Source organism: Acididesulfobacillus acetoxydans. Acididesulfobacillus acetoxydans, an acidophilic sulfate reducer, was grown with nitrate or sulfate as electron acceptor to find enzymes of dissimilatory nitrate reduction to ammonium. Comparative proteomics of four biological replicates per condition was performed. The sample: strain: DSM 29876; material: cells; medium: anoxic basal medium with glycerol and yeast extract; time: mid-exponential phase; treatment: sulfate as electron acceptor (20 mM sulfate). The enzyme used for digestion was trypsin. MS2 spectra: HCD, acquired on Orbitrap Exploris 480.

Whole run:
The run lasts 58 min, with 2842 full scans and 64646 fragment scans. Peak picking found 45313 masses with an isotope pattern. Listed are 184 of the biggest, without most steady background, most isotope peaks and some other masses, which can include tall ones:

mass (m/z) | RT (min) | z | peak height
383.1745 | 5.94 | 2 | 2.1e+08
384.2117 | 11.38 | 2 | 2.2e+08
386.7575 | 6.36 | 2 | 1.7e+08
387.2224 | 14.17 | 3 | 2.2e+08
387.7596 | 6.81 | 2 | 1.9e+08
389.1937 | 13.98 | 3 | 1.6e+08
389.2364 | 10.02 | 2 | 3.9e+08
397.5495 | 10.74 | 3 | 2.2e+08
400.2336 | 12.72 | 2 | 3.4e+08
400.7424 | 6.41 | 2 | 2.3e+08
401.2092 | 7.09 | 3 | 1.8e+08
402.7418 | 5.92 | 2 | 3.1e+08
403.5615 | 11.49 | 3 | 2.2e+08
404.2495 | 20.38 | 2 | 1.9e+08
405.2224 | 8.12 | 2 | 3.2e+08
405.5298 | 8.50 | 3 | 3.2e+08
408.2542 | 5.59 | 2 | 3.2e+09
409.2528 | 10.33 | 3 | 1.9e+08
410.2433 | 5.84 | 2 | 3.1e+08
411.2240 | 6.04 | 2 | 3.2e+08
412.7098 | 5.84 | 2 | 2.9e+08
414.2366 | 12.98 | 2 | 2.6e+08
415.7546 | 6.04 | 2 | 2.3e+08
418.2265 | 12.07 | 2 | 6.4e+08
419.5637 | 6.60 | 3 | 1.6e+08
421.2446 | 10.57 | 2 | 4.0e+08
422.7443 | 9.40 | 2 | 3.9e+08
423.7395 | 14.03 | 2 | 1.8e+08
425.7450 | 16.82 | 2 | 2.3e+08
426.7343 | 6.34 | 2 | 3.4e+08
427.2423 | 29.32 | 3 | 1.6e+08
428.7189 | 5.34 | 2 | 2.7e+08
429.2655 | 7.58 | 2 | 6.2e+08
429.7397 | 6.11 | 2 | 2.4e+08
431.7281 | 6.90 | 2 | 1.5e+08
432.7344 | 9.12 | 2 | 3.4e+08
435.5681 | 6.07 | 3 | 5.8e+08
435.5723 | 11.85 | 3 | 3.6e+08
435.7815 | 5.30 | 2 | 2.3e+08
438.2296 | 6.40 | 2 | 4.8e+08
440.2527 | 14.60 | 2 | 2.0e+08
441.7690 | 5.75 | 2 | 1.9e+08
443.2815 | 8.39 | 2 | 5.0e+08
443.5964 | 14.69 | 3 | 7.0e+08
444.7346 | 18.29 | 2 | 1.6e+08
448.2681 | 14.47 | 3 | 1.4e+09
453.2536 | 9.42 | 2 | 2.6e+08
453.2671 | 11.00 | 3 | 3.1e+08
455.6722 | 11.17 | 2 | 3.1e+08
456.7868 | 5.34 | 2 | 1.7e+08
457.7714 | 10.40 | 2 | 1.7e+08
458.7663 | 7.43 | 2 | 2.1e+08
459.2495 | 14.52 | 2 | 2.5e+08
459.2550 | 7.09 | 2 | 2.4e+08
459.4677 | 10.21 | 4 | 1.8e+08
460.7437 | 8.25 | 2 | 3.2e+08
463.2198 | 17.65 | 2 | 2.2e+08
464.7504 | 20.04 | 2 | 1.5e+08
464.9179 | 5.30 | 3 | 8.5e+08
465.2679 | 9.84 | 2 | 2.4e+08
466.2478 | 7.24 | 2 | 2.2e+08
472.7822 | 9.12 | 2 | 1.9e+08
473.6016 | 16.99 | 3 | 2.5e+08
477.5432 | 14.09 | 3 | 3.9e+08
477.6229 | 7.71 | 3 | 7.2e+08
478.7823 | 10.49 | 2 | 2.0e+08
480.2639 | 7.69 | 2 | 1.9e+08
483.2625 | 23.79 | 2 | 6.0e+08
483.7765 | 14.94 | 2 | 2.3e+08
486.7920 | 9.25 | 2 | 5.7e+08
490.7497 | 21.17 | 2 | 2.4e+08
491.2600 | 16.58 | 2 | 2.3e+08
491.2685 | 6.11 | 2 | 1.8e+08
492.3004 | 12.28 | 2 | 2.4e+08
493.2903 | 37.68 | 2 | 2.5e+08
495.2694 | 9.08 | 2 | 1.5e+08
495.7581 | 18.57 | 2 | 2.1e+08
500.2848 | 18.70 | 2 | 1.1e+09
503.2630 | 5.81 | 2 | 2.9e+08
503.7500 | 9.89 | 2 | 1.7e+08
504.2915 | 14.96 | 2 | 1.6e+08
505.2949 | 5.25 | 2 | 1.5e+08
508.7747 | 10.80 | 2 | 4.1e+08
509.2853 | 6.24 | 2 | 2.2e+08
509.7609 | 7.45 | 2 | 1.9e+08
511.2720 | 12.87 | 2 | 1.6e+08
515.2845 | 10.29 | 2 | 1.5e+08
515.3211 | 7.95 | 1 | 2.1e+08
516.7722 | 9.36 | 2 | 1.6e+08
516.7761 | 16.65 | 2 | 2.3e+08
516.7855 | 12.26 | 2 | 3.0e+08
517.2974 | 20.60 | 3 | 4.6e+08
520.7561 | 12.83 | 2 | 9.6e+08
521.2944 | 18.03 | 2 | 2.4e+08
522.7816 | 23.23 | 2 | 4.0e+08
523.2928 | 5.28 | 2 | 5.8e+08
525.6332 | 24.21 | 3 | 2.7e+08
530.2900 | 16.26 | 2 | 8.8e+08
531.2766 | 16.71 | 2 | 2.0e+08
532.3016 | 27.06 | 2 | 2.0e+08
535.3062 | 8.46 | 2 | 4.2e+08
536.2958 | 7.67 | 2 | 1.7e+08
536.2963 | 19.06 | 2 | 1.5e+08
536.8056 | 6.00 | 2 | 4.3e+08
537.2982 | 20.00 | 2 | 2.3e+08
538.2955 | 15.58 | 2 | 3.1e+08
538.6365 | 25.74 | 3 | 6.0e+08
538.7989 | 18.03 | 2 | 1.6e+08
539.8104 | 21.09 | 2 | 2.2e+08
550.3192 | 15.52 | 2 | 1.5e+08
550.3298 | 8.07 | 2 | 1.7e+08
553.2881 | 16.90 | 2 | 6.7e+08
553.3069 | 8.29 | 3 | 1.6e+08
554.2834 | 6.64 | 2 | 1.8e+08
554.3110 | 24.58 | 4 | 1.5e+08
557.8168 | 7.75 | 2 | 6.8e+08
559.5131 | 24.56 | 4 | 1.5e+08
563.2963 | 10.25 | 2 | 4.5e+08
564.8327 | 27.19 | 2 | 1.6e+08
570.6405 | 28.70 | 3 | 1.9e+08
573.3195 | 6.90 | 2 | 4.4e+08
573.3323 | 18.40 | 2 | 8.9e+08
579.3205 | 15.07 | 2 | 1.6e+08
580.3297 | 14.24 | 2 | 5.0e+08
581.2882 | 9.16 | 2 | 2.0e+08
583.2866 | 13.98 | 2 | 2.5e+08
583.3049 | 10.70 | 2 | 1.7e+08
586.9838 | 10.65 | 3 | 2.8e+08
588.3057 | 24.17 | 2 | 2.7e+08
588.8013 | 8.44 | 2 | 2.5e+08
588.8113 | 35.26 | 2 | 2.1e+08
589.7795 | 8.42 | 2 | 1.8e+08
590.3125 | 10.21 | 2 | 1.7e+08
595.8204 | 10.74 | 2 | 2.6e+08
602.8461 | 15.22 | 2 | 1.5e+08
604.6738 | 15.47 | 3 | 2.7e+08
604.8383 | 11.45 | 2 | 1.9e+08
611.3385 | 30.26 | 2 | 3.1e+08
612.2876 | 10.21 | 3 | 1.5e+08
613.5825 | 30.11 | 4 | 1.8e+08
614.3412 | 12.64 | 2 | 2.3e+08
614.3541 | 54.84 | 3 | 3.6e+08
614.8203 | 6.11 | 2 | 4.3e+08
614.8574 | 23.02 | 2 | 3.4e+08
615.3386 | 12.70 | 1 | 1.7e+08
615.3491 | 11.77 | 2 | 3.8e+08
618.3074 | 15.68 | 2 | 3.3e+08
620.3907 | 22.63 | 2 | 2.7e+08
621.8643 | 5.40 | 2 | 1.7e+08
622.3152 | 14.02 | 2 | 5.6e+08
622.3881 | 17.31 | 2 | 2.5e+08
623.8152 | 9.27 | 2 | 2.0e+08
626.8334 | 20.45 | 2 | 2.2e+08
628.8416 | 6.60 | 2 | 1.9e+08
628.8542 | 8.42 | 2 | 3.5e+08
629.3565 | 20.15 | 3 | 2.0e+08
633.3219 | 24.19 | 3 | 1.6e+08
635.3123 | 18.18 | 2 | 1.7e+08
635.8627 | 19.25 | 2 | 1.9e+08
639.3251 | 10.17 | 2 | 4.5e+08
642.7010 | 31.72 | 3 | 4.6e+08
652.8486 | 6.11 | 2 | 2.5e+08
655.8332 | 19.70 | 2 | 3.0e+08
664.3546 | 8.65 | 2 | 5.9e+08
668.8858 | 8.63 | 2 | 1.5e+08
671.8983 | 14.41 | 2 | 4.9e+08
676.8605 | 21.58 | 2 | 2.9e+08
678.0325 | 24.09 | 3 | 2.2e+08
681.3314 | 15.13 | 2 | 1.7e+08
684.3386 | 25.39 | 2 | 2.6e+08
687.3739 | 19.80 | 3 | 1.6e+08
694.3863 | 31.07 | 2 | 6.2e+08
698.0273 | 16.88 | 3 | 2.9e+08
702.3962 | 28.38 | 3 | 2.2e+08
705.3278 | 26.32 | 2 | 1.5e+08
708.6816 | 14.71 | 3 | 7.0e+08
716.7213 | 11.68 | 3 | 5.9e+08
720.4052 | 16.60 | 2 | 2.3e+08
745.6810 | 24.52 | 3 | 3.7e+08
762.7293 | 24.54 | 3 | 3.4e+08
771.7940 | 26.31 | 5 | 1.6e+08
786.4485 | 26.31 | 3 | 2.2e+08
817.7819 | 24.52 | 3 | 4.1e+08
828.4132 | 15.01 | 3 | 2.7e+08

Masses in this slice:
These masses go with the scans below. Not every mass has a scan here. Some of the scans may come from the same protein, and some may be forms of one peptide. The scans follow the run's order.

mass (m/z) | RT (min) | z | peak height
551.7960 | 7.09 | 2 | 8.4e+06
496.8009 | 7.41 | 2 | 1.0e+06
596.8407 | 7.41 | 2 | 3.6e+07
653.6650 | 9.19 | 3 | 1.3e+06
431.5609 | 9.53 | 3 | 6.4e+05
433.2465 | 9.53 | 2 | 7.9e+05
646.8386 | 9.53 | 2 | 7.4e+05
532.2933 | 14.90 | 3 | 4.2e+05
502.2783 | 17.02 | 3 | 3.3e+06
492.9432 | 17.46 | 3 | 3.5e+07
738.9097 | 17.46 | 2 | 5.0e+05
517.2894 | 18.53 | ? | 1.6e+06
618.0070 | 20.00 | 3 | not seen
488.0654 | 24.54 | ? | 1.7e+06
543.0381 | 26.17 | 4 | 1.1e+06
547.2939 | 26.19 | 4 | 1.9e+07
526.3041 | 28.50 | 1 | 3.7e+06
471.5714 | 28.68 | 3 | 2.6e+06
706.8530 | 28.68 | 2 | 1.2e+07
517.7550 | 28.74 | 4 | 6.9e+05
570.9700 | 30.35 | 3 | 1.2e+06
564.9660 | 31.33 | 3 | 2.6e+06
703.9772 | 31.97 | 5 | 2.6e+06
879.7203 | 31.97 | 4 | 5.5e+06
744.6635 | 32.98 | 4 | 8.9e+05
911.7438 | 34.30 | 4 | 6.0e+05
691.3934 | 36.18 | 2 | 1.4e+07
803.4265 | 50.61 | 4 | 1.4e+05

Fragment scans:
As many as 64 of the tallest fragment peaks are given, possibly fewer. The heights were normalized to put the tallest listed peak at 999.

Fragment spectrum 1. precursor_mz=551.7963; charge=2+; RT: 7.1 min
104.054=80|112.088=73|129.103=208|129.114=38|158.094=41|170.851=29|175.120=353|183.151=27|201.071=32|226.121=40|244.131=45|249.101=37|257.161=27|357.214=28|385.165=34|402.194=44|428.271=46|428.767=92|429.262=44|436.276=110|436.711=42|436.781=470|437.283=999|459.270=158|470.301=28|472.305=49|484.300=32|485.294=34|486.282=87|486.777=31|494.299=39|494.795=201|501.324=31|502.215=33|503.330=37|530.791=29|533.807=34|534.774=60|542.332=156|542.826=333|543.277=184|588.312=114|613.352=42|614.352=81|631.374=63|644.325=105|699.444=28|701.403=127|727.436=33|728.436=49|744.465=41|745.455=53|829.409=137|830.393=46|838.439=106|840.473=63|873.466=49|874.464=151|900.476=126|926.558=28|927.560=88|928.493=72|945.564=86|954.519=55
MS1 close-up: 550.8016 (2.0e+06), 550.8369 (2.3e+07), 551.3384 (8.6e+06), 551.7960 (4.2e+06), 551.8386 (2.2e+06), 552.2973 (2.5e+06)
Likeliest peptide: MNRIEGQVR 0.99
Peak assignments: {"175.120": "y1+", "543.277": "prec-NH3++", "459.270": "y4+", "829.409": "b7+", "701.403": "y6+", "588.312": "y5+", "644.325": "b5+", "486.282": "y8++", "104.054": "Imm-M", "112.088": "Imm-R-NH3", "840.473": "y7-NH3+", "954.519": "y8-NH3+", "402.194": "b3+", "429.262": "y7++", "158.094": "y1-NH3+", "129.114": "Imm-R", "385.165": "b3-NH3+", "257.161": "y2-NH3+"}

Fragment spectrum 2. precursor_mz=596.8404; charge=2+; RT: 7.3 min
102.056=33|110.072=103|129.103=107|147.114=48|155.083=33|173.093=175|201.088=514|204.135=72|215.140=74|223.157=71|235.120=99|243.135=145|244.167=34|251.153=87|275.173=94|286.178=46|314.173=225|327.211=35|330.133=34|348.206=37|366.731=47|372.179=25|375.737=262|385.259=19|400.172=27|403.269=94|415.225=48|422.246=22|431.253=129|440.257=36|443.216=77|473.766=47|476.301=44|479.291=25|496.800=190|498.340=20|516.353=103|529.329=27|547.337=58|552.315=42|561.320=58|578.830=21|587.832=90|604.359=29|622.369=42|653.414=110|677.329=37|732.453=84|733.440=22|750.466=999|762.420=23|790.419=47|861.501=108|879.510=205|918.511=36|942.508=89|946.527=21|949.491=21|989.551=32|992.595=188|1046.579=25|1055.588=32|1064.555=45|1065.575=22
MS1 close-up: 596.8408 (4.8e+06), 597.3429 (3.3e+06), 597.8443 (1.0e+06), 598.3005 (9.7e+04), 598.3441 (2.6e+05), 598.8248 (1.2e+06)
Likeliest peptide: AEIEPHLKAGK 0.99
Peak assignments: {"750.466": "y7+", "201.088": "b2+", "375.737": "y7++", "314.173": "b3+", "879.510": "y8+", "496.800": "y9++", "992.595": "y9+", "173.093": "a2+", "243.135": "internal EI", "431.253": "y8-H2O++", "653.414": "y6+", "861.501": "y8-H2O+", "129.103": "y1-H2O+", "110.072": "Imm-H", "516.353": "y5+", "235.120": "internal PH", "275.173": "y3+", "403.269": "y4+", "587.832": "prec-H2O++", "251.153": "internal HL", "443.216": "b4+", "215.140": "internal EI-CO", "204.135": "y2+", "223.157": "internal HL-CO", "547.337": "internal PHLKA", "561.320": "y10++", "415.225": "a4+", "147.114": "y1+", "790.419": "b7+", "286.178": "a3+", "476.301": "internal PHLK", "552.315": "y10-H2O++", "348.206": "internal PHL", "677.329": "b6+", "440.257": "y8++", "918.511": "b8+", "327.211": "y6++", "102.056": "Imm-E", "989.551": "b9+", "604.359": "internal PHLKAG", "1046.579": "b10+", "372.179": "internal EIE", "762.420": "a7+", "733.440": "y7-NH3+", "385.259": "y4-H2O+"}

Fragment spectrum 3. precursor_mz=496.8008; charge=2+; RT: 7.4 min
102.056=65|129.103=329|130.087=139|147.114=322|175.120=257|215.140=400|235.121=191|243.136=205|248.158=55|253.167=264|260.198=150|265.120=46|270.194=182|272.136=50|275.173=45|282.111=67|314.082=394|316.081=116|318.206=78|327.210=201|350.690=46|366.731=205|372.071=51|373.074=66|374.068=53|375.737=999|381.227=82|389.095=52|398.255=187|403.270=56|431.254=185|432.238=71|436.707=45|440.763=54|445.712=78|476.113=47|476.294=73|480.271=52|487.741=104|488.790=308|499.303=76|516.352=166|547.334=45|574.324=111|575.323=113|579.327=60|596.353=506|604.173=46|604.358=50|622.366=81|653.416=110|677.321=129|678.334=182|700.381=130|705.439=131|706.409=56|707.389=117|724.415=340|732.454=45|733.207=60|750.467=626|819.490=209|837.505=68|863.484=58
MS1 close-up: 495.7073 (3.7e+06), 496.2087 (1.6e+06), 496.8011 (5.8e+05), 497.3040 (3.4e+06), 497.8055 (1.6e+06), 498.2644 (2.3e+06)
Relative to scan 2, the neutral mass is about 200.08 Da lighter. The two peak together, so the shorter may have broken off the longer in the ion source. The peaks in common include that scan's y1+, y3+, y4+, y5+, y6+, y6++, y7+ and y7++. Moved by the same mass: scan 2's b4+ to 243.136 (b2+ here).
Likeliest peptide: IEPHLKAGK 0.99
Peak assignments: {"375.737": "y7++", "750.467": "y7+", "215.140": "a2+", "129.103": "y1-H2O+", "147.114": "y1+", "243.136": "b2+", "327.210": "y6++", "431.254": "y8-H2O++", "516.352": "y5+", "130.087": "y1-NH3+", "653.416": "y6+", "102.056": "Imm-E", "403.270": "y4+", "604.358": "internal PHLKAG", "275.173": "y3+"}

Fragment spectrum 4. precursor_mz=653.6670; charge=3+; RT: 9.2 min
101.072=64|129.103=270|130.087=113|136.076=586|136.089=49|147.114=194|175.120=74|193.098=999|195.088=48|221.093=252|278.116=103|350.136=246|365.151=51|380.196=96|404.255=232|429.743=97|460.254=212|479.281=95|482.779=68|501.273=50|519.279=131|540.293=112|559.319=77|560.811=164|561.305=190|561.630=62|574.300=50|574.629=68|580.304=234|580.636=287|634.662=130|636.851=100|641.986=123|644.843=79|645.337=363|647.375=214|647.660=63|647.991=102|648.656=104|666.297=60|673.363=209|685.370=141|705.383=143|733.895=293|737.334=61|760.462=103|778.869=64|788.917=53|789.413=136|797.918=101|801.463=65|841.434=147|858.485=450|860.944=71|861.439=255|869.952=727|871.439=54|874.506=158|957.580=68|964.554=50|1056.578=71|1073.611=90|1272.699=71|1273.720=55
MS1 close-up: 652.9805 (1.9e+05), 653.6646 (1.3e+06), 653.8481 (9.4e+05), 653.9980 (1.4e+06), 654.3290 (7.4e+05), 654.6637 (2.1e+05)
Likeliest peptide: GYGSQGHAQAQNLKDSGLK 0.99
Peak assignments: {"193.098": "a2+", "869.952": "y17++", "136.076": "Imm-Y", "733.895": "y14++", "580.636": "y17+++ isotope", "129.103": "y1-H2O+", "861.439": "y17-NH3++", "221.093": "b2+", "580.304": "y17+++", "404.255": "y4+", "647.375": "y6+", "147.114": "y1+", "874.506": "y8+", "841.434": "y16++", "705.383": "y13++", "789.413": "y15-NH3++", "519.279": "y5+", "634.662": "y18+++", "130.087": "y1-NH3+", "760.462": "y7+", "278.116": "b3+", "647.991": "prec-NH3+++", "797.918": "y15++", "636.851": "y12++", "1073.611": "y10+", "1272.699": "y12+", "860.944": "y17-H2O++", "1056.578": "y10-NH3+", "101.072": "Imm-Q", "647.660": "prec-H2O+++", "788.917": "y15-H2O++", "365.151": "b4+", "501.273": "y5-H2O+", "195.088": "internal GH"}

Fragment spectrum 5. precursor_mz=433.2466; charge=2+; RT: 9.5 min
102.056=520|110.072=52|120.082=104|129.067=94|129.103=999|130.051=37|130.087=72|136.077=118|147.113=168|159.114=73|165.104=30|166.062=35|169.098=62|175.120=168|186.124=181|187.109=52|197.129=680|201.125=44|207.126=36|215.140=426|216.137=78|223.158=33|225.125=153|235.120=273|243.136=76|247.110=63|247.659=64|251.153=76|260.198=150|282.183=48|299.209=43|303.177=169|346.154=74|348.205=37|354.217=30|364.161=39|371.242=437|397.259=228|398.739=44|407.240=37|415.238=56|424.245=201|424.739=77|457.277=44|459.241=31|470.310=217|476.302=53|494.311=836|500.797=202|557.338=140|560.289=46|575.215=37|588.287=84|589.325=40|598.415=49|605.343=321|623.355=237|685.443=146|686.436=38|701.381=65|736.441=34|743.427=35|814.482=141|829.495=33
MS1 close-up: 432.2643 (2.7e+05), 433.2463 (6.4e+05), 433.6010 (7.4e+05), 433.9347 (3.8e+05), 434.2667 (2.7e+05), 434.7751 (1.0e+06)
Likeliest peptide: EIEPHLK 0.99
Peak assignments: {"129.103": "y1-H2O+", "494.311": "y4+", "102.056": "a1+", "215.140": "a2+", "605.343": "y5-H2O+", "235.120": "internal PH", "623.355": "y5+", "397.259": "y3+", "424.245": "prec-H2O++", "303.177": "y5-H2O++", "147.113": "y1+", "225.125": "b2-H2O+", "260.198": "y2+", "588.287": "b5-H2O+", "251.153": "internal HL", "243.136": "b2+", "346.154": "internal EPH-H2O", "130.087": "y1-NH3+", "247.659": "y4++", "476.302": "y4-H2O+", "110.072": "Imm-H", "364.161": "internal EPH", "348.205": "internal PHL", "207.126": "internal PH-CO", "736.441": "y6+", "223.158": "internal HL-CO"}

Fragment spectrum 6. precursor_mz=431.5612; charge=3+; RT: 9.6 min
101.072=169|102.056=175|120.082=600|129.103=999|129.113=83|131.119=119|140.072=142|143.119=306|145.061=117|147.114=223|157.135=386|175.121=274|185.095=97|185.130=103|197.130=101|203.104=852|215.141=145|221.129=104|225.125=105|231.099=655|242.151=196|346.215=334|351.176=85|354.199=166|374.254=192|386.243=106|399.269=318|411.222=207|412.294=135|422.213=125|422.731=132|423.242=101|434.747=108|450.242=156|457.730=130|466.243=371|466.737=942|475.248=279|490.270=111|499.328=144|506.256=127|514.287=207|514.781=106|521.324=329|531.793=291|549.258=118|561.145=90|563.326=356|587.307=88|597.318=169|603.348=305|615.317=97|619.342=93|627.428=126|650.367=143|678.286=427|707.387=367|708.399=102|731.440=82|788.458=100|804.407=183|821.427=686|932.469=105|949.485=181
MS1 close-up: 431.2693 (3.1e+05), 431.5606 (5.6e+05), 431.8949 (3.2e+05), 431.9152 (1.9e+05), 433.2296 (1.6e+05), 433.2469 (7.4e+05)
Likeliest peptide: TEIQNGEFAKR 0.99
Peak assignments: {"466.737": "y8-NH3++", "203.104": "a2+", "821.427": "y7+", "231.099": "b2+", "120.082": "Imm-F", "466.243": "y8-H2O++", "707.387": "y6+", "521.324": "y4+", "531.793": "y9++", "475.248": "y8++", "175.121": "y1+", "411.222": "y7++", "242.151": "internal IQ", "374.254": "y3+", "804.407": "y7-NH3+", "949.485": "y8+", "102.056": "Imm-E", "101.072": "Imm-Q", "354.199": "y6++", "650.367": "y5+", "932.469": "y8-NH3+", "587.307": "y10-H2O++", "129.113": "Imm-R"}

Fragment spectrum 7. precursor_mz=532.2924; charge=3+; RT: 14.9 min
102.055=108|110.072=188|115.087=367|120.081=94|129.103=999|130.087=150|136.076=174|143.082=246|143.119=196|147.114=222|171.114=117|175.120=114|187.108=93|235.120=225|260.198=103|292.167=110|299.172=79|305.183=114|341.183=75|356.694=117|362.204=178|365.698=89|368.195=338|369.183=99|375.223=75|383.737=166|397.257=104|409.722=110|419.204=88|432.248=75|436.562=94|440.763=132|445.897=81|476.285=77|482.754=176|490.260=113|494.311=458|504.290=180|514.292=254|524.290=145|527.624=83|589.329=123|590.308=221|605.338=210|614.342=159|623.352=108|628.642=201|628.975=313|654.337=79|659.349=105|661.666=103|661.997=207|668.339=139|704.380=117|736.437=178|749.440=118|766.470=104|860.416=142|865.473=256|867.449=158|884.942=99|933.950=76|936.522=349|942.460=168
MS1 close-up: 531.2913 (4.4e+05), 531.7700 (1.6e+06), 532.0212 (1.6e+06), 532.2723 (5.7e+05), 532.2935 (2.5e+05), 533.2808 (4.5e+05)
Against scan 5, this peptide measures about 729.38 Da heavier. Recurring here: scan 5's y1+, y2+, y3+, y4+, y5+ and y6+.
Likeliest peptide: QS(-h2o)AVYKAEIEPHLK 0.80
Peak assignments: {"129.103": "y1-H2O+", "494.311": "y4+", "936.522": "y8+", "368.195": "b4+", "865.473": "y7+", "147.114": "y1+", "605.338": "y5-H2O+", "110.072": "Imm-H", "736.437": "y6+", "136.076": "Imm-Y", "614.342": "y10++", "130.087": "y1-NH3+", "524.290": "y9-NH3++", "668.339": "b12++", "356.694": "b7-H2O++", "102.055": "Imm-E", "623.352": "y5+", "659.349": "b6+", "397.257": "y3+", "260.198": "y2+", "365.698": "b7++"}

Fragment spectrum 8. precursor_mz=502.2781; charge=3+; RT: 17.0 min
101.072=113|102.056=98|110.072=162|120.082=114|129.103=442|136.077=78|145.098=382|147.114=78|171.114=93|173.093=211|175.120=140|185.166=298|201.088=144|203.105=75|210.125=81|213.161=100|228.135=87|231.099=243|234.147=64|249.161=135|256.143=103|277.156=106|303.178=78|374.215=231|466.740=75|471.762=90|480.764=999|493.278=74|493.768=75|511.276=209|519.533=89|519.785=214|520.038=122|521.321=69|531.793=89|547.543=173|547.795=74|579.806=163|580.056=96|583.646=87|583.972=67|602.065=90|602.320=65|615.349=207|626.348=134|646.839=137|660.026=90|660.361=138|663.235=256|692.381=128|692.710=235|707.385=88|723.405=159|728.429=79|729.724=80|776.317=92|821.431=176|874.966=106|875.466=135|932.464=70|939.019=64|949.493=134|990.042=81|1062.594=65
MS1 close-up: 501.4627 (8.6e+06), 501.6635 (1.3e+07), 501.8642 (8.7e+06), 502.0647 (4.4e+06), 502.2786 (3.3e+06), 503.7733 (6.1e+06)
Compared with scan 6, the neutral mass is about 212.15 Da heavier. The peaks in common include scan 6's y1+, y4+, y6+, y7+, y8+ and y9++.
Likeliest peptide: VLTEIQNGEFAKR 0.99
Peak assignments: {"185.166": "a2+", "821.431": "y7+", "175.120": "y1+", "646.839": "y11++", "949.493": "y8+", "120.082": "Imm-F", "101.072": "Imm-Q", "213.161": "b2+", "102.056": "Imm-E", "531.793": "y9++", "707.385": "y6+", "466.740": "y8-NH3++", "932.464": "y8-NH3+", "521.321": "y4+"}

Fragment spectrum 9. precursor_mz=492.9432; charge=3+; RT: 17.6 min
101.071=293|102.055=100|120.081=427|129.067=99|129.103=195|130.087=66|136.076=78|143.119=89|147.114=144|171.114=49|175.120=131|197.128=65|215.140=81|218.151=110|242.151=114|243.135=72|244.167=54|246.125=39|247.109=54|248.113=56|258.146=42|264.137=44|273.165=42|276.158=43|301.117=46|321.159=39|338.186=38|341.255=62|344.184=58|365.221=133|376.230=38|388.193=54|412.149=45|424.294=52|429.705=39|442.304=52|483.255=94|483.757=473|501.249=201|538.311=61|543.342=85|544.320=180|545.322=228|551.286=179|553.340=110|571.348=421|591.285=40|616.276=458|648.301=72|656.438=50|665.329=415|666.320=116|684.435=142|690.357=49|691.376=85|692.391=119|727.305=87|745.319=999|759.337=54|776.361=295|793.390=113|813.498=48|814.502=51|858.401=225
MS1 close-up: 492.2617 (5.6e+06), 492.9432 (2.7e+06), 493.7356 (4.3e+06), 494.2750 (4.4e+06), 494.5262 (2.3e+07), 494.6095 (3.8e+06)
Likeliest peptide: KVLTEIQNGEFAK 0.99
Peak assignments: {"120.081": "Imm-F", "571.348": "b5+", "665.329": "y6+", "776.361": "y7-NH3+", "101.071": "Imm-Q", "129.103": "y1-H2O+", "551.286": "y5+", "147.114": "y1+", "684.435": "b6+", "365.221": "y3+", "793.390": "y7+", "218.151": "y2+", "553.340": "b5-H2O+", "102.055": "Imm-E", "648.301": "y6-NH3+", "130.087": "y1-NH3+", "341.255": "b3+", "344.184": "internal LTE", "388.193": "y7-H2O++", "442.304": "b4+", "424.294": "b4-H2O+", "656.438": "a6+", "301.117": "internal NGE"}
Probable co-eluting peptide: GAIEDYYR/2 at m/z 493.74, with b2+ 129.067, y1+ 175.120, b3+ 242.151, y2+ 338.186, y3+ 501.249, y4+ 616.276, y5+ 745.319, y6+ 858.401

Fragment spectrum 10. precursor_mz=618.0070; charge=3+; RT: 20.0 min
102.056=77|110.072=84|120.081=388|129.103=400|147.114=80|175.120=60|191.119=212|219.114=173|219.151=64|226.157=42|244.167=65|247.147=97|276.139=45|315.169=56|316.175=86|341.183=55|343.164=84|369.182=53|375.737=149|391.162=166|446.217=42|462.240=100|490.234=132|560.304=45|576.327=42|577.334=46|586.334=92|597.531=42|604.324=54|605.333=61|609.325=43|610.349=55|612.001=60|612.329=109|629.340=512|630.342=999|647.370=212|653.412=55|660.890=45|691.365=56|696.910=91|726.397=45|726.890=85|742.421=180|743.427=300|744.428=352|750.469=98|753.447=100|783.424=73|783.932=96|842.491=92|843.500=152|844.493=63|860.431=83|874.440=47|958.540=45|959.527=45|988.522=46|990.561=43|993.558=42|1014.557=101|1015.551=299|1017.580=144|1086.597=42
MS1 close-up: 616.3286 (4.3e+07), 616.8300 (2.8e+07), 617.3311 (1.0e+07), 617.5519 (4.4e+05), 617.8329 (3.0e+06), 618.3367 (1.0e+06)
Relative to scan 2, this peptide measures about 659.33 Da heavier. Recurring here: scan 2's y1+, y6+, y7+ and y7++. Moved by the same mass: scan 2's b2+ to 860.431 (b8+ here).
Likeliest peptide: (pyro)-QSAVYKAEIEPHLKAGK 0.90
Peak assignments: {"129.103": "y1-H2O+", "742.421": "y13++", "375.737": "y7++", "612.329": "prec-NH3+++", "750.469": "y7+", "110.072": "Imm-H", "860.431": "b8+", "147.114": "y1+", "102.056": "Imm-E", "612.001": "prec-H2O+++", "653.412": "y6+", "341.183": "a4+", "369.182": "b4+", "660.890": "y12++"}

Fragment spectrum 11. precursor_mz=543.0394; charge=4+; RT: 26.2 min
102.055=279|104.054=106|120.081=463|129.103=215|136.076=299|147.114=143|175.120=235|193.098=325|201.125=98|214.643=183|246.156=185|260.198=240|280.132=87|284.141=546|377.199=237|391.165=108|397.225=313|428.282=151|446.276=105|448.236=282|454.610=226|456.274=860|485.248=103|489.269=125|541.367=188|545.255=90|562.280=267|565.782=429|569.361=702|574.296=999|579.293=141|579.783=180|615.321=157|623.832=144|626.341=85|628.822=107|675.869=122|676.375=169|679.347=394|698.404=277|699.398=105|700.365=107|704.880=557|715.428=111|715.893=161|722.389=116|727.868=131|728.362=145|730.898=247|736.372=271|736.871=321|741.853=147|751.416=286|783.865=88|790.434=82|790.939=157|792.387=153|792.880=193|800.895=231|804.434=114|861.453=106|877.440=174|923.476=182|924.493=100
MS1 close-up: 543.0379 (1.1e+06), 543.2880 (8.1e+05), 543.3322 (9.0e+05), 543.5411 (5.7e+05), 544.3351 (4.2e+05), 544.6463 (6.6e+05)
Likeliest peptide: RWLLENQ(-nh3)VNRPAFNAMAR 0.50 / RWLLENQVN(-nh3)RPAFNAMAR 0.15 / RWLLEN(-nh3)QVNRPAFNAMAR 0.10
Peak assignments for the leading candidate: {"574.296": "y10++", "456.274": "b3+", "569.361": "b4+", "120.081": "Imm-F", "565.782": "y10-NH3++", "679.347": "y12++", "736.871": "y13++ isotope", "448.236": "y4+", "102.055": "Imm-E", "698.404": "b5+", "736.372": "y13++", "562.280": "y5+", "730.898": "b12++", "377.199": "y3+", "175.120": "y1+", "800.895": "y14++", "541.367": "a4+", "246.156": "y2+", "923.476": "b7+", "877.440": "y8+", "615.321": "y11-NH3++", "792.387": "y14-NH3++", "428.282": "a3+", "623.832": "y11++", "722.389": "b12-NH3++", "804.434": "b13++", "861.453": "b14++", "104.054": "Imm-M", "545.255": "y5-NH3+"}

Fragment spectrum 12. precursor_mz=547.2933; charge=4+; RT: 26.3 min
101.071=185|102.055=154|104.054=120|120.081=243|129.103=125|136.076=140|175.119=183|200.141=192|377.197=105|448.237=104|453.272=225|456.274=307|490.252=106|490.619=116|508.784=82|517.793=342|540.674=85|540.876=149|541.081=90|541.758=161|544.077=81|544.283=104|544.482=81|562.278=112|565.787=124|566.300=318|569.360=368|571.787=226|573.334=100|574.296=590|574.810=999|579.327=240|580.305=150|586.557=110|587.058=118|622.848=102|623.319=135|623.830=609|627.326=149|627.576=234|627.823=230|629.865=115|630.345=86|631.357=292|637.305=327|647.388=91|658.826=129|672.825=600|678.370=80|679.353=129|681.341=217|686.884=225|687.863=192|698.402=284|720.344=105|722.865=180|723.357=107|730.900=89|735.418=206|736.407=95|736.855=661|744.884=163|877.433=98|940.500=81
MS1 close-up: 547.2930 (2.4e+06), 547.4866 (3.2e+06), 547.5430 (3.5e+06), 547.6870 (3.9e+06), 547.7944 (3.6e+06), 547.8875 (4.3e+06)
Likeliest peptide: RWLLENQVNRPAFNAMAR 0.99
Peak assignments: {"623.830": "y11++", "574.296": "y10++", "569.360": "b4+", "456.274": "b3+", "698.402": "b5+", "120.081": "Imm-F", "687.863": "y12++", "101.071": "Imm-Q", "175.119": "y1+", "744.884": "y13++", "102.055": "Imm-E", "580.305": "b14+++", "679.353": "y12-NH3++", "565.787": "y10-NH3++", "104.054": "Imm-M", "562.278": "y5+", "377.197": "y3+", "448.237": "y4+", "877.433": "y8+", "730.900": "b12-NH3++", "940.500": "b7+"}

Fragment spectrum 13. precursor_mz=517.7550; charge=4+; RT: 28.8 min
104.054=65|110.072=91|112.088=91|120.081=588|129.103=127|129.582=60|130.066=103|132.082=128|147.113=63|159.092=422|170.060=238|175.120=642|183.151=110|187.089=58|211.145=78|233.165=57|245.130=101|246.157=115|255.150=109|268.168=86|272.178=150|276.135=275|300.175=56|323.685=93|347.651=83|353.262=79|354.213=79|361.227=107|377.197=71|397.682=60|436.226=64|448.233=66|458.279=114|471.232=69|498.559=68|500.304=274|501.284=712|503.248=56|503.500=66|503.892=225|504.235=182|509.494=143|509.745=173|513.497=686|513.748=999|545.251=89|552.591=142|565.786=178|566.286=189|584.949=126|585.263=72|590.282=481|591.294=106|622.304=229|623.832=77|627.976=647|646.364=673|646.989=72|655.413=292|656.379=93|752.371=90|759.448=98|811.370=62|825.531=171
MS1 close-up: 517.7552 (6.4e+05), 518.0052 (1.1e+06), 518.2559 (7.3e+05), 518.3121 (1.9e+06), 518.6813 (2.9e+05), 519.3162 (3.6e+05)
Compared with scan 12, the neutral mass is about 118.15 Da lighter. Shared peaks include scan 12's y1+, y3+, y4+ and y11++.
Likeliest peptide: WLLENQVNRPAFNAMAR with a calcium ion in place of two protons (+37.947 Da) (unlocalised) 0.90
Peak assignments: {"513.748": "prec-NH3++++ isotope", "513.497": "prec-NH3++++", "627.976": "y16+++", "175.120": "y1+", "120.081": "Imm-F", "590.282": "y15+++", "159.092": "Imm-W", "566.286": "y10-NH3++ isotope", "565.786": "y10-NH3++", "272.178": "a2+", "552.591": "y14+++", "246.157": "y2+", "112.088": "Imm-R-NH3", "545.251": "y5-NH3+", "623.832": "y11++", "377.197": "y3+", "471.232": "y16++++", "448.233": "y4+", "104.054": "Imm-M", "300.175": "b2+"}

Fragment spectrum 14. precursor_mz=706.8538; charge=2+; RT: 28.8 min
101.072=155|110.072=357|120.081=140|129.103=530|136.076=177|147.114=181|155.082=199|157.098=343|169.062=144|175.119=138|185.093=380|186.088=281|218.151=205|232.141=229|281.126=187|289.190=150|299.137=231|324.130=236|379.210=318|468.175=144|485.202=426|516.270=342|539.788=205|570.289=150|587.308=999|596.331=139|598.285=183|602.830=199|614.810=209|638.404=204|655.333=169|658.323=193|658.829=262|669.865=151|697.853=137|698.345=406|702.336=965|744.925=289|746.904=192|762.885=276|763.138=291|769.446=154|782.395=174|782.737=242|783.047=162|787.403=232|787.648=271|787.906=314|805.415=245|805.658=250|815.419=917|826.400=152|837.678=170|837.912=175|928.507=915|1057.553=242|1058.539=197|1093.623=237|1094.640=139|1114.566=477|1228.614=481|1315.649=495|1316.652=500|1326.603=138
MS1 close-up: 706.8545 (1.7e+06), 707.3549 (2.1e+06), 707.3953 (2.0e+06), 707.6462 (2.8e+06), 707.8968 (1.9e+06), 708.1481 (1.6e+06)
Likeliest peptide: PSNGELLDAHFGR 0.99
Peak assignments: {"587.308": "y5+", "702.336": "y6+", "815.419": "y7+", "928.507": "y8+", "1316.652": "y12+ isotope", "1315.649": "y12+", "1228.614": "y11+", "1114.566": "y10+", "485.202": "b5+", "698.345": "prec-NH3++", "185.093": "b2+", "110.072": "Imm-H", "157.098": "a2+", "516.270": "y4+", "379.210": "y3+", "658.829": "y12++ isotope", "1057.553": "y9+", "324.130": "internal DAH", "299.137": "b3+", "232.141": "y2+", "614.810": "y11++", "658.323": "y12++", "281.126": "b3-H2O+", "598.285": "b6+", "826.400": "b8+", "570.289": "a6+", "468.175": "b5-NH3+", "120.081": "Imm-F", "175.119": "y1+", "697.853": "prec-H2O++"}

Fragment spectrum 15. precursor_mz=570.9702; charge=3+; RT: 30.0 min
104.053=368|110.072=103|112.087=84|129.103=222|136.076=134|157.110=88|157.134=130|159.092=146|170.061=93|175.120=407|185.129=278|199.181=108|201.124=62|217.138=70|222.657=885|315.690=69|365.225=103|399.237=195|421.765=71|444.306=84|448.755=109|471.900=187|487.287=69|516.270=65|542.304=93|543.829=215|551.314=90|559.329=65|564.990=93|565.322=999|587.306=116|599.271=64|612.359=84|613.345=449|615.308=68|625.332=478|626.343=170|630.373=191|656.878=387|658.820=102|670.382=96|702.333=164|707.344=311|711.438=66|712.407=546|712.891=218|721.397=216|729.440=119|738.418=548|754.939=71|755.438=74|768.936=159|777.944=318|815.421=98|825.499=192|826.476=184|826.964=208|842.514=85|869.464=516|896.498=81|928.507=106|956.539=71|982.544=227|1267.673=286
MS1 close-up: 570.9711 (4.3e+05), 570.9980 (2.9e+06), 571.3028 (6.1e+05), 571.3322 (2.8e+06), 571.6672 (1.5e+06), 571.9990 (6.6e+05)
Relative to scan 14, the neutral mass is about 298.20 Da heavier. Recurring here: that scan's y1+, y4+, y5+, y6+, y7+ and y8+.
Likeliest peptide: IAIPSN(deam)GELLDAHFGR 0.95
Peak assignments: {"175.120": "y1+", "707.344": "y13++", "185.129": "b2+", "471.900": "y13+++", "702.333": "y6+", "157.134": "a2+", "587.306": "y5+", "928.507": "y8+", "110.072": "Imm-H", "658.820": "y12++", "815.421": "y7+", "157.110": "y1-H2O+", "112.087": "Imm-R-NH3", "615.308": "y11++", "516.270": "y4+"}

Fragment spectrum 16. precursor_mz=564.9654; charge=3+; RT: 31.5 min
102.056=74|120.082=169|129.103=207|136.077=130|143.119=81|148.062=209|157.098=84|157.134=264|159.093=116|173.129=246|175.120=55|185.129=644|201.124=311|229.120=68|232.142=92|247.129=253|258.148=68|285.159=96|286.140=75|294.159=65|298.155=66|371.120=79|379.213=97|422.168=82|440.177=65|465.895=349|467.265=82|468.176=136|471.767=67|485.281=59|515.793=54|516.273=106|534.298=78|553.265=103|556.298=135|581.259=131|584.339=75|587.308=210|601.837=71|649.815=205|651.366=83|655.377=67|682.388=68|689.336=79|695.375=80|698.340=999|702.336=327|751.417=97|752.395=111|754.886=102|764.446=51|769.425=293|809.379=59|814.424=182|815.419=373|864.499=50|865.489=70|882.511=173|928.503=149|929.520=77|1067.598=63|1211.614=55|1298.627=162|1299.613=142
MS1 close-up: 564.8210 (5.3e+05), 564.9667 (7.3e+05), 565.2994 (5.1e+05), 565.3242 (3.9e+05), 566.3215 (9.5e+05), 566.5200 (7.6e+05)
Compared with scan 15, the neutral mass is about 18.01 Da lighter. Shared peaks include that scan's b2+, y1+, y4+, y5+, y6+, y7+ and y8+. Moved by the same mass, divided by the ion's charge: that scan's y12++ to 649.815, y13++ to 698.340, y13+++ to 465.895.
Likeliest peptide: IAIPSN(-nh3)GELLDAHFGR 0.70
Peak assignments: {"698.340": "y13++", "185.129": "b2+", "815.419": "y7+", "465.895": "y13+++", "702.336": "y6+", "201.124": "internal LD-CO", "157.134": "a2+", "587.308": "y5+", "649.815": "y12++", "120.082": "Imm-F", "1298.627": "y12+", "928.503": "y8+", "468.176": "internal PSN(-nh3)GE", "581.259": "internal PSN(-nh3)GEL", "516.273": "y4+", "754.886": "y14++", "379.213": "y3+", "232.142": "y2+", "371.120": "internal SN(-nh3)GE", "689.336": "y13-H2O++", "102.056": "Imm-E", "229.120": "internal LD", "294.159": "y5++", "175.120": "y1+"}

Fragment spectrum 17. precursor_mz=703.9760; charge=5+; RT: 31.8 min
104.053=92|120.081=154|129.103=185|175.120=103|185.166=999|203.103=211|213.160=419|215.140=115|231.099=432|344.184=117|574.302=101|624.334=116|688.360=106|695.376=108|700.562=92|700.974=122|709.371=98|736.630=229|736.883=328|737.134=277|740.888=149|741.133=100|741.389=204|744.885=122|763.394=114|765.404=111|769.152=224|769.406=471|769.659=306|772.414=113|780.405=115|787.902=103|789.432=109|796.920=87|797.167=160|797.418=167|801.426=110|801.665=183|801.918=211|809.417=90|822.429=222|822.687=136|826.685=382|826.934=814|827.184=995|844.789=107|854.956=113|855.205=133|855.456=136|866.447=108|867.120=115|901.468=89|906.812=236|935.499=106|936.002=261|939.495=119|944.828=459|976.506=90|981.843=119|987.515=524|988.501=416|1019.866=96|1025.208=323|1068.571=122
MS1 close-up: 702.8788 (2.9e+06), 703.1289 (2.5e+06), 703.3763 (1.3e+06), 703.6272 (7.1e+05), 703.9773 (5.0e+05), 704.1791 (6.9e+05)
Against scan 12, the neutral mass is about 1329.70 Da heavier. Shared peaks include that scan's y1+, y10++ and y13++.
Likeliest peptide: VLTEIQNGEFAKRWLLENQVNRPAFNAMAR 0.90
Peak assignments: {"185.166": "a2+", "987.515": "y25+++", "944.828": "y24+++", "213.160": "b2+", "1025.208": "y26+++", "906.812": "y23+++", "120.081": "Imm-F", "855.456": "b8+", "744.885": "y13++", "344.184": "internal LTE", "844.789": "y21+++", "175.120": "y1+", "574.302": "y10++", "104.053": "Imm-M", "700.562": "prec-NH3^5"}

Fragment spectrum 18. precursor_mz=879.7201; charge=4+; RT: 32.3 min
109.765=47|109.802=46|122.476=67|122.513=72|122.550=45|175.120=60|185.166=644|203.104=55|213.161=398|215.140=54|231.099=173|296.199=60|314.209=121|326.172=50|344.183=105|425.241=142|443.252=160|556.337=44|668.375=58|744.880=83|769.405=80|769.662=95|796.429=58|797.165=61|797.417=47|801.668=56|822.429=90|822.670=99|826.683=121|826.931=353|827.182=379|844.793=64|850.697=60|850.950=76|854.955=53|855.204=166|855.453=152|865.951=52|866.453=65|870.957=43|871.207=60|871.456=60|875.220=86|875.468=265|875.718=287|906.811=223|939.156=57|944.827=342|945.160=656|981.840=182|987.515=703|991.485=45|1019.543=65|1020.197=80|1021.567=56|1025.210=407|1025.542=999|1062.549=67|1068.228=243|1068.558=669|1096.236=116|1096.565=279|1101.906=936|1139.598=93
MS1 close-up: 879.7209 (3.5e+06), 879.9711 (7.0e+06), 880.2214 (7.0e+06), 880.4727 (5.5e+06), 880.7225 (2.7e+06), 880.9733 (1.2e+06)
Same neutral mass as scan 17, at another charge. Shared peaks include scan 17's b8+, y1+, y13++, y21+++, y23+++, y24+++, y25+++ and y26+++.
Likeliest peptide: VLTEIQNGEFAKRWLLENQVNRPAFNAMAR 0.90
Peak assignments: {"1025.542": "y26+++ isotope", "1101.906": "y28+++", "987.515": "y25+++", "1068.558": "y27+++ isotope", "945.160": "y24+++ isotope", "185.166": "a2+", "1025.210": "y26+++", "213.161": "b2+", "827.182": "y28++++ 2nd isotope", "826.931": "y28++++ isotope", "944.827": "y24+++", "875.718": "prec-NH3++++ isotope", "875.468": "prec-NH3++++", "1068.228": "y27+++", "906.811": "y23+++", "231.099": "internal TE", "855.204": "y29++++ isotope", "443.252": "b4+", "855.453": "b8+", "425.241": "b4-H2O+", "826.683": "y28++++", "314.209": "b3+", "344.183": "internal LTE", "1139.598": "y29+++", "875.220": "prec-H2O++++", "744.880": "y13++", "866.453": "y15++ isotope", "844.793": "y21+++", "175.120": "y1+", "296.199": "b3-H2O+", "203.104": "internal TE-CO", "215.140": "internal LT", "854.955": "y29++++", "865.951": "y15++", "326.172": "internal LTE-H2O", "556.337": "b5+"}

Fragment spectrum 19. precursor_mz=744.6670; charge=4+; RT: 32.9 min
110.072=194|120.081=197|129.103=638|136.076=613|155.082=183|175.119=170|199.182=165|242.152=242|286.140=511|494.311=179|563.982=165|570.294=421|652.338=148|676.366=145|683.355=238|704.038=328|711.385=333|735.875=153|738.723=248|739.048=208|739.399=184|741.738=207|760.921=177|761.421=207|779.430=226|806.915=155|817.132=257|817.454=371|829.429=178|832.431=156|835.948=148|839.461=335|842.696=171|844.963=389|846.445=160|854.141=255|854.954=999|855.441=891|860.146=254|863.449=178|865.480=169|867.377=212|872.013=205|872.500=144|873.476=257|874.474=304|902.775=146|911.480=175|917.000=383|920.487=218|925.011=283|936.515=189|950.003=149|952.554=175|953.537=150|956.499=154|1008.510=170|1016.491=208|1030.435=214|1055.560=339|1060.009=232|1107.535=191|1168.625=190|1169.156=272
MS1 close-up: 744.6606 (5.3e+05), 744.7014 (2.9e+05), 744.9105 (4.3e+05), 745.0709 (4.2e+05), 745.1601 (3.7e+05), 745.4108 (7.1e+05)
Likeliest peptide: ADVIQILLPDERQSAVYKAEIEPHLK 0.90
Peak assignments: {"129.103": "y1-H2O+", "136.076": "Imm-Y", "286.140": "b3+", "1055.560": "y18++", "704.038": "y18+++", "817.132": "y21+++", "779.430": "y20+++", "741.738": "y19+++", "110.072": "Imm-H", "1168.625": "y20++", "936.515": "y8+", "494.311": "y4+", "865.480": "y7+", "956.499": "b17++"}

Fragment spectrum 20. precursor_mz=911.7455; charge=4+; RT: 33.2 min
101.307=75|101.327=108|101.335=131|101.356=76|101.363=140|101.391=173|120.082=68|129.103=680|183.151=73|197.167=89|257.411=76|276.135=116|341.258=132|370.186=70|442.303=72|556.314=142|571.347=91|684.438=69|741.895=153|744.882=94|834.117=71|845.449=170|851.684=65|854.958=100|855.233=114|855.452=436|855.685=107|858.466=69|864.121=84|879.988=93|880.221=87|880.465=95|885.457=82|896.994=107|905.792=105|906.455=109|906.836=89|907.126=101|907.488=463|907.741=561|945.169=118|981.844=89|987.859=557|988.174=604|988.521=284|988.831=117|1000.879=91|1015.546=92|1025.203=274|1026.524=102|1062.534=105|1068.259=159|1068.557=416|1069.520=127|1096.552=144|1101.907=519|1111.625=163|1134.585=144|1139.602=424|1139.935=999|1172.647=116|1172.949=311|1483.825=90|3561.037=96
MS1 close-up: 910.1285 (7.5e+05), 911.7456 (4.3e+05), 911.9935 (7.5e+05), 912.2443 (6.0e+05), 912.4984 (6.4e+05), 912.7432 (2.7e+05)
Relative to scan 18, this peptide measures about 128.10 Da heavier. Recurring here: scan 18's y13++, y26+++, y28+++ and y29+++. Moved by the same mass: that scan's b2+ to 341.258 (b3+ here), b3+ to 442.303 (b4+ here), b4+ to 571.347 (b5+ here), b5+ to 684.438 (b6+ here).
Likeliest peptide: KVLTEIQNGEFAKRWLLENQVNRPAFNAMAR 0.60
Peak assignments: {"1139.935": "y29+++ isotope", "907.741": "prec-NH3++++ isotope", "1101.907": "y28+++", "907.488": "prec-NH3++++", "1139.602": "y29+++", "1025.203": "y26+++", "341.258": "b3+", "744.882": "y13++", "1015.546": "y17++", "571.347": "b5+", "442.303": "b4+", "684.438": "b6+", "120.082": "Imm-F"}

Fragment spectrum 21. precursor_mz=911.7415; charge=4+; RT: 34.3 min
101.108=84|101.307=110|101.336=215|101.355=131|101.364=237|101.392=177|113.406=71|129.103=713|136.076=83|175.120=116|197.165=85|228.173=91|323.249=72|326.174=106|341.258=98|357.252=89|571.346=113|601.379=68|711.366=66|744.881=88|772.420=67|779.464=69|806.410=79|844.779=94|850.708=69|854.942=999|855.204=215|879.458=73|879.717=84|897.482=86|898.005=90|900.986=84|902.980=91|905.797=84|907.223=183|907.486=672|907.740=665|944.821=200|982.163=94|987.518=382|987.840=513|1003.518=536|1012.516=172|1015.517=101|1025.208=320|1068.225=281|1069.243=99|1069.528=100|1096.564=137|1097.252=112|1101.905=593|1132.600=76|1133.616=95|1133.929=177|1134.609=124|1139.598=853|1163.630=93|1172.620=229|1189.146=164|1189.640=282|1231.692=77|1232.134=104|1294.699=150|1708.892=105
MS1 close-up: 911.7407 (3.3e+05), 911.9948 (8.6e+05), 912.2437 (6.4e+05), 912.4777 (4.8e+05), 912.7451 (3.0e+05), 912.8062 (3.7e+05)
Compared with scan 18, the neutral mass is about 128.09 Da heavier. Recurring here: that scan's y13++, y21+++, y24+++, y25+++, y26+++, y27+++, y28+++ and y29+++. Shifted by that mass: scan 18's b4+ to 571.346 (b5+ here).
Likeliest peptide: KVLTEIQNGEFAKRWLLENQVNRPAFNAMAR 0.90
Peak assignments: {"1139.598": "y29+++", "907.486": "prec-NH3++++", "907.740": "prec-NH3++++ isotope", "1101.905": "y28+++", "987.518": "y25+++", "1025.208": "y26+++", "1068.225": "y27+++", "1172.620": "y30+++", "944.821": "y24+++", "907.223": "prec-H2O++++", "175.120": "y1+", "571.346": "b5+", "1708.892": "y29++", "1015.517": "y17++", "341.258": "b3+", "1133.616": "b29+++", "844.779": "y21+++", "228.173": "b2+", "744.881": "y13++", "900.986": "b15++", "879.717": "y30++++", "101.108": "a1+", "323.249": "b3-H2O+"}

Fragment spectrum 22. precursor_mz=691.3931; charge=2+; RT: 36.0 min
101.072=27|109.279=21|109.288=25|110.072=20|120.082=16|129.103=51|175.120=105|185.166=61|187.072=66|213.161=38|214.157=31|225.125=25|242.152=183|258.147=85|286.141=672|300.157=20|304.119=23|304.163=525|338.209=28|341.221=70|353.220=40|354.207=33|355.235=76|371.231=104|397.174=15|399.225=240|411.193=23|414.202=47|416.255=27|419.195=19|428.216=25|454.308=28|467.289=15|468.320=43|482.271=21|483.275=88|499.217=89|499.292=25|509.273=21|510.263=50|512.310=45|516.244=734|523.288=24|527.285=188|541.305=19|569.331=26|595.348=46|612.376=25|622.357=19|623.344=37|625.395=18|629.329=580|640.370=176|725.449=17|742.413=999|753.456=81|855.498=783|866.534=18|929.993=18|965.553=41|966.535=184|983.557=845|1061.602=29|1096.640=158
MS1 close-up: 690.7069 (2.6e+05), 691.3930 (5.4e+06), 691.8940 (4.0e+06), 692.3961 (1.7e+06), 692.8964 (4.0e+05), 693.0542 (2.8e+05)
Likeliest peptide: ADVIQILLPDER 0.99
Peak assignments: {"742.413": "y6+", "983.557": "y8+", "855.498": "y7+", "516.244": "y4+", "286.141": "b3+", "629.329": "y5+", "304.163": "y2+", "399.225": "b4+", "527.285": "b5+", "966.535": "y8-NH3+", "242.152": "internal IQ", "640.370": "b6+", "1096.640": "y9+", "175.120": "y1+", "371.231": "a4+", "499.217": "y4-NH3+", "483.275": "y8-H2O++", "258.147": "a3+", "753.456": "b7+", "355.235": "internal IQI", "341.221": "internal VIQ", "187.072": "b2+", "185.166": "internal VI-CO", "510.263": "b5-NH3+", "468.320": "internal IQIL", "965.553": "y8-H2O+", "213.161": "internal VI", "623.344": "b6-NH3+", "214.157": "internal IQ-CO", "1061.602": "b10-NH3+", "454.308": "internal VIQI", "101.072": "Imm-Q", "612.376": "a6+", "499.292": "a5+", "509.273": "b5-H2O+", "419.195": "y3+", "622.357": "b6-H2O+", "866.534": "b8+"}

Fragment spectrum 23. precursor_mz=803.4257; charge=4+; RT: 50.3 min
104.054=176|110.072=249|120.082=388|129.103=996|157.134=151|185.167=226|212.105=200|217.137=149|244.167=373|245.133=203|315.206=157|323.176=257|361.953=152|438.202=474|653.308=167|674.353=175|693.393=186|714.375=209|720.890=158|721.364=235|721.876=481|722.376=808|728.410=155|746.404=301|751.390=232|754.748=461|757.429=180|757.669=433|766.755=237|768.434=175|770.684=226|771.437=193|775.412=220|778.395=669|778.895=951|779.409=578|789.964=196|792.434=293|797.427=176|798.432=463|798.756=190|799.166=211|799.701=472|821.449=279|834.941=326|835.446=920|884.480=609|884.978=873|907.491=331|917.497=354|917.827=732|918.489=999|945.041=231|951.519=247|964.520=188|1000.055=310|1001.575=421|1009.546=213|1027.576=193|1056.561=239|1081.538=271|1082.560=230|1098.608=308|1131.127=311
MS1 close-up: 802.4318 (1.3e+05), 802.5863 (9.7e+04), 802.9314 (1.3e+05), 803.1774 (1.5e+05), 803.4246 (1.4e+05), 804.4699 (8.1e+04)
Likeliest peptide: ALVFSHGFNIHFGQIVPPQDVDVFMVAPK isolated at M+1 0.90
Peak assignments: {"129.103": "y1-H2O+", "778.895": "b14++ isotope", "835.446": "b15++ isotope", "884.978": "b16++ isotope", "722.376": "y13++ isotope", "778.395": "b14++", "884.480": "b16++", "721.876": "y13++", "120.082": "Imm-F", "244.167": "y2+", "834.941": "b15++", "746.404": "y20+++", "110.072": "Imm-H", "714.375": "b13++", "104.054": "Imm-M", "315.206": "y3+", "157.134": "a2+"}

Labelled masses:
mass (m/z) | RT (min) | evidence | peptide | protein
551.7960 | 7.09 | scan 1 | MNRIEGQVR | Metal-sensitive transcriptional repressor (A0A8S0WM96)
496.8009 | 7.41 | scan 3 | IEPHLKAGK | ilvC
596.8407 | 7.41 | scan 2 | AEIEPHLKAGK | ilvC
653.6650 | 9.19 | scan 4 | GYGSQGHAQAQNLKDSGLK | ilvC
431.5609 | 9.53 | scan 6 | TEIQNGEFAKR | ilvC
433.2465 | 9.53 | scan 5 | EIEPHLK | ilvC
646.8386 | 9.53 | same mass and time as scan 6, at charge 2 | TEIQNGEFAKR | ilvC
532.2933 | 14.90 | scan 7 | QS(-h2o)AVYKAEIEPHLK (uncertain) | ilvC, if the peptide is right
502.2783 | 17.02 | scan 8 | VLTEIQNGEFAKR | ilvC
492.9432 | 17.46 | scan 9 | KVLTEIQNGEFAK | ilvC
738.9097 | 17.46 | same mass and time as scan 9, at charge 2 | KVLTEIQNGEFAK | ilvC
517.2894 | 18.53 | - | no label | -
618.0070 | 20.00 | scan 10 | (pyro)-QSAVYKAEIEPHLKAGK | ilvC
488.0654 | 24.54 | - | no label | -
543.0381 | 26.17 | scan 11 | RWLLENQ(-nh3)VNRPAFNAMAR (uncertain) | ilvC, if the peptide is right
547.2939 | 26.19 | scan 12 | RWLLENQVNRPAFNAMAR | ilvC
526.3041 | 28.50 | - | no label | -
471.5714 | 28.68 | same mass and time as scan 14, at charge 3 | PSNGELLDAHFGR | Dinitrogenase iron-molybdenum cofactor (A0A8S0Y279)
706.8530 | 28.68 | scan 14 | PSNGELLDAHFGR | Dinitrogenase iron-molybdenum cofactor (A0A8S0Y279)
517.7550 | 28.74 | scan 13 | WLLENQVNRPAFNAMAR with a calcium ion in place of two protons (+37.947 Da) (unlocalised) | ilvC
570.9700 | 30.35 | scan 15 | IAIPSN(deam)GELLDAHFGR | Dinitrogenase iron-molybdenum cofactor (A0A8S0Y279)
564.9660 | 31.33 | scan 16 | IAIPSN(-nh3)GELLDAHFGR (uncertain) | Dinitrogenase iron-molybdenum cofactor (A0A8S0Y279), if the peptide is right
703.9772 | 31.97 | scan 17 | VLTEIQNGEFAKRWLLENQVNRPAFNAMAR | ilvC
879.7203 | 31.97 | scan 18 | VLTEIQNGEFAKRWLLENQVNRPAFNAMAR | ilvC
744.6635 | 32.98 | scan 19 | ADVIQILLPDERQSAVYKAEIEPHLK | ilvC
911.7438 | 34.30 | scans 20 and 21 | KVLTEIQNGEFAKRWLLENQVNRPAFNAMAR | ilvC
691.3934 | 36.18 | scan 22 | ADVIQILLPDER | ilvC
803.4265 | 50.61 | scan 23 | ALVFSHGFNIHFGQIVPPQDVDVFMVAPK isolated at M+1 | ilvC

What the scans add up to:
- Scans 2, 3, 4, 5, 6, 8, 9, 10, 12, 13, 17, 18, 19, 21, 22 and 23: 15 peptides of Ketol-acid reductoisomerase (NADP(+)) (ilvC, A0A8S0XBV1). These scans cover residues 24-42, 74-131 and 277-307 of its 333 residues. Scans 7, 11 and 20 may belong here too.
- Scans 14 and 15: 2 peptides of Dinitrogenase iron-molybdenum cofactor (DEACI_1028, A0A8S0Y279). These scans cover residues 6-21 of its 118 residues. Scan 16 may belong here too.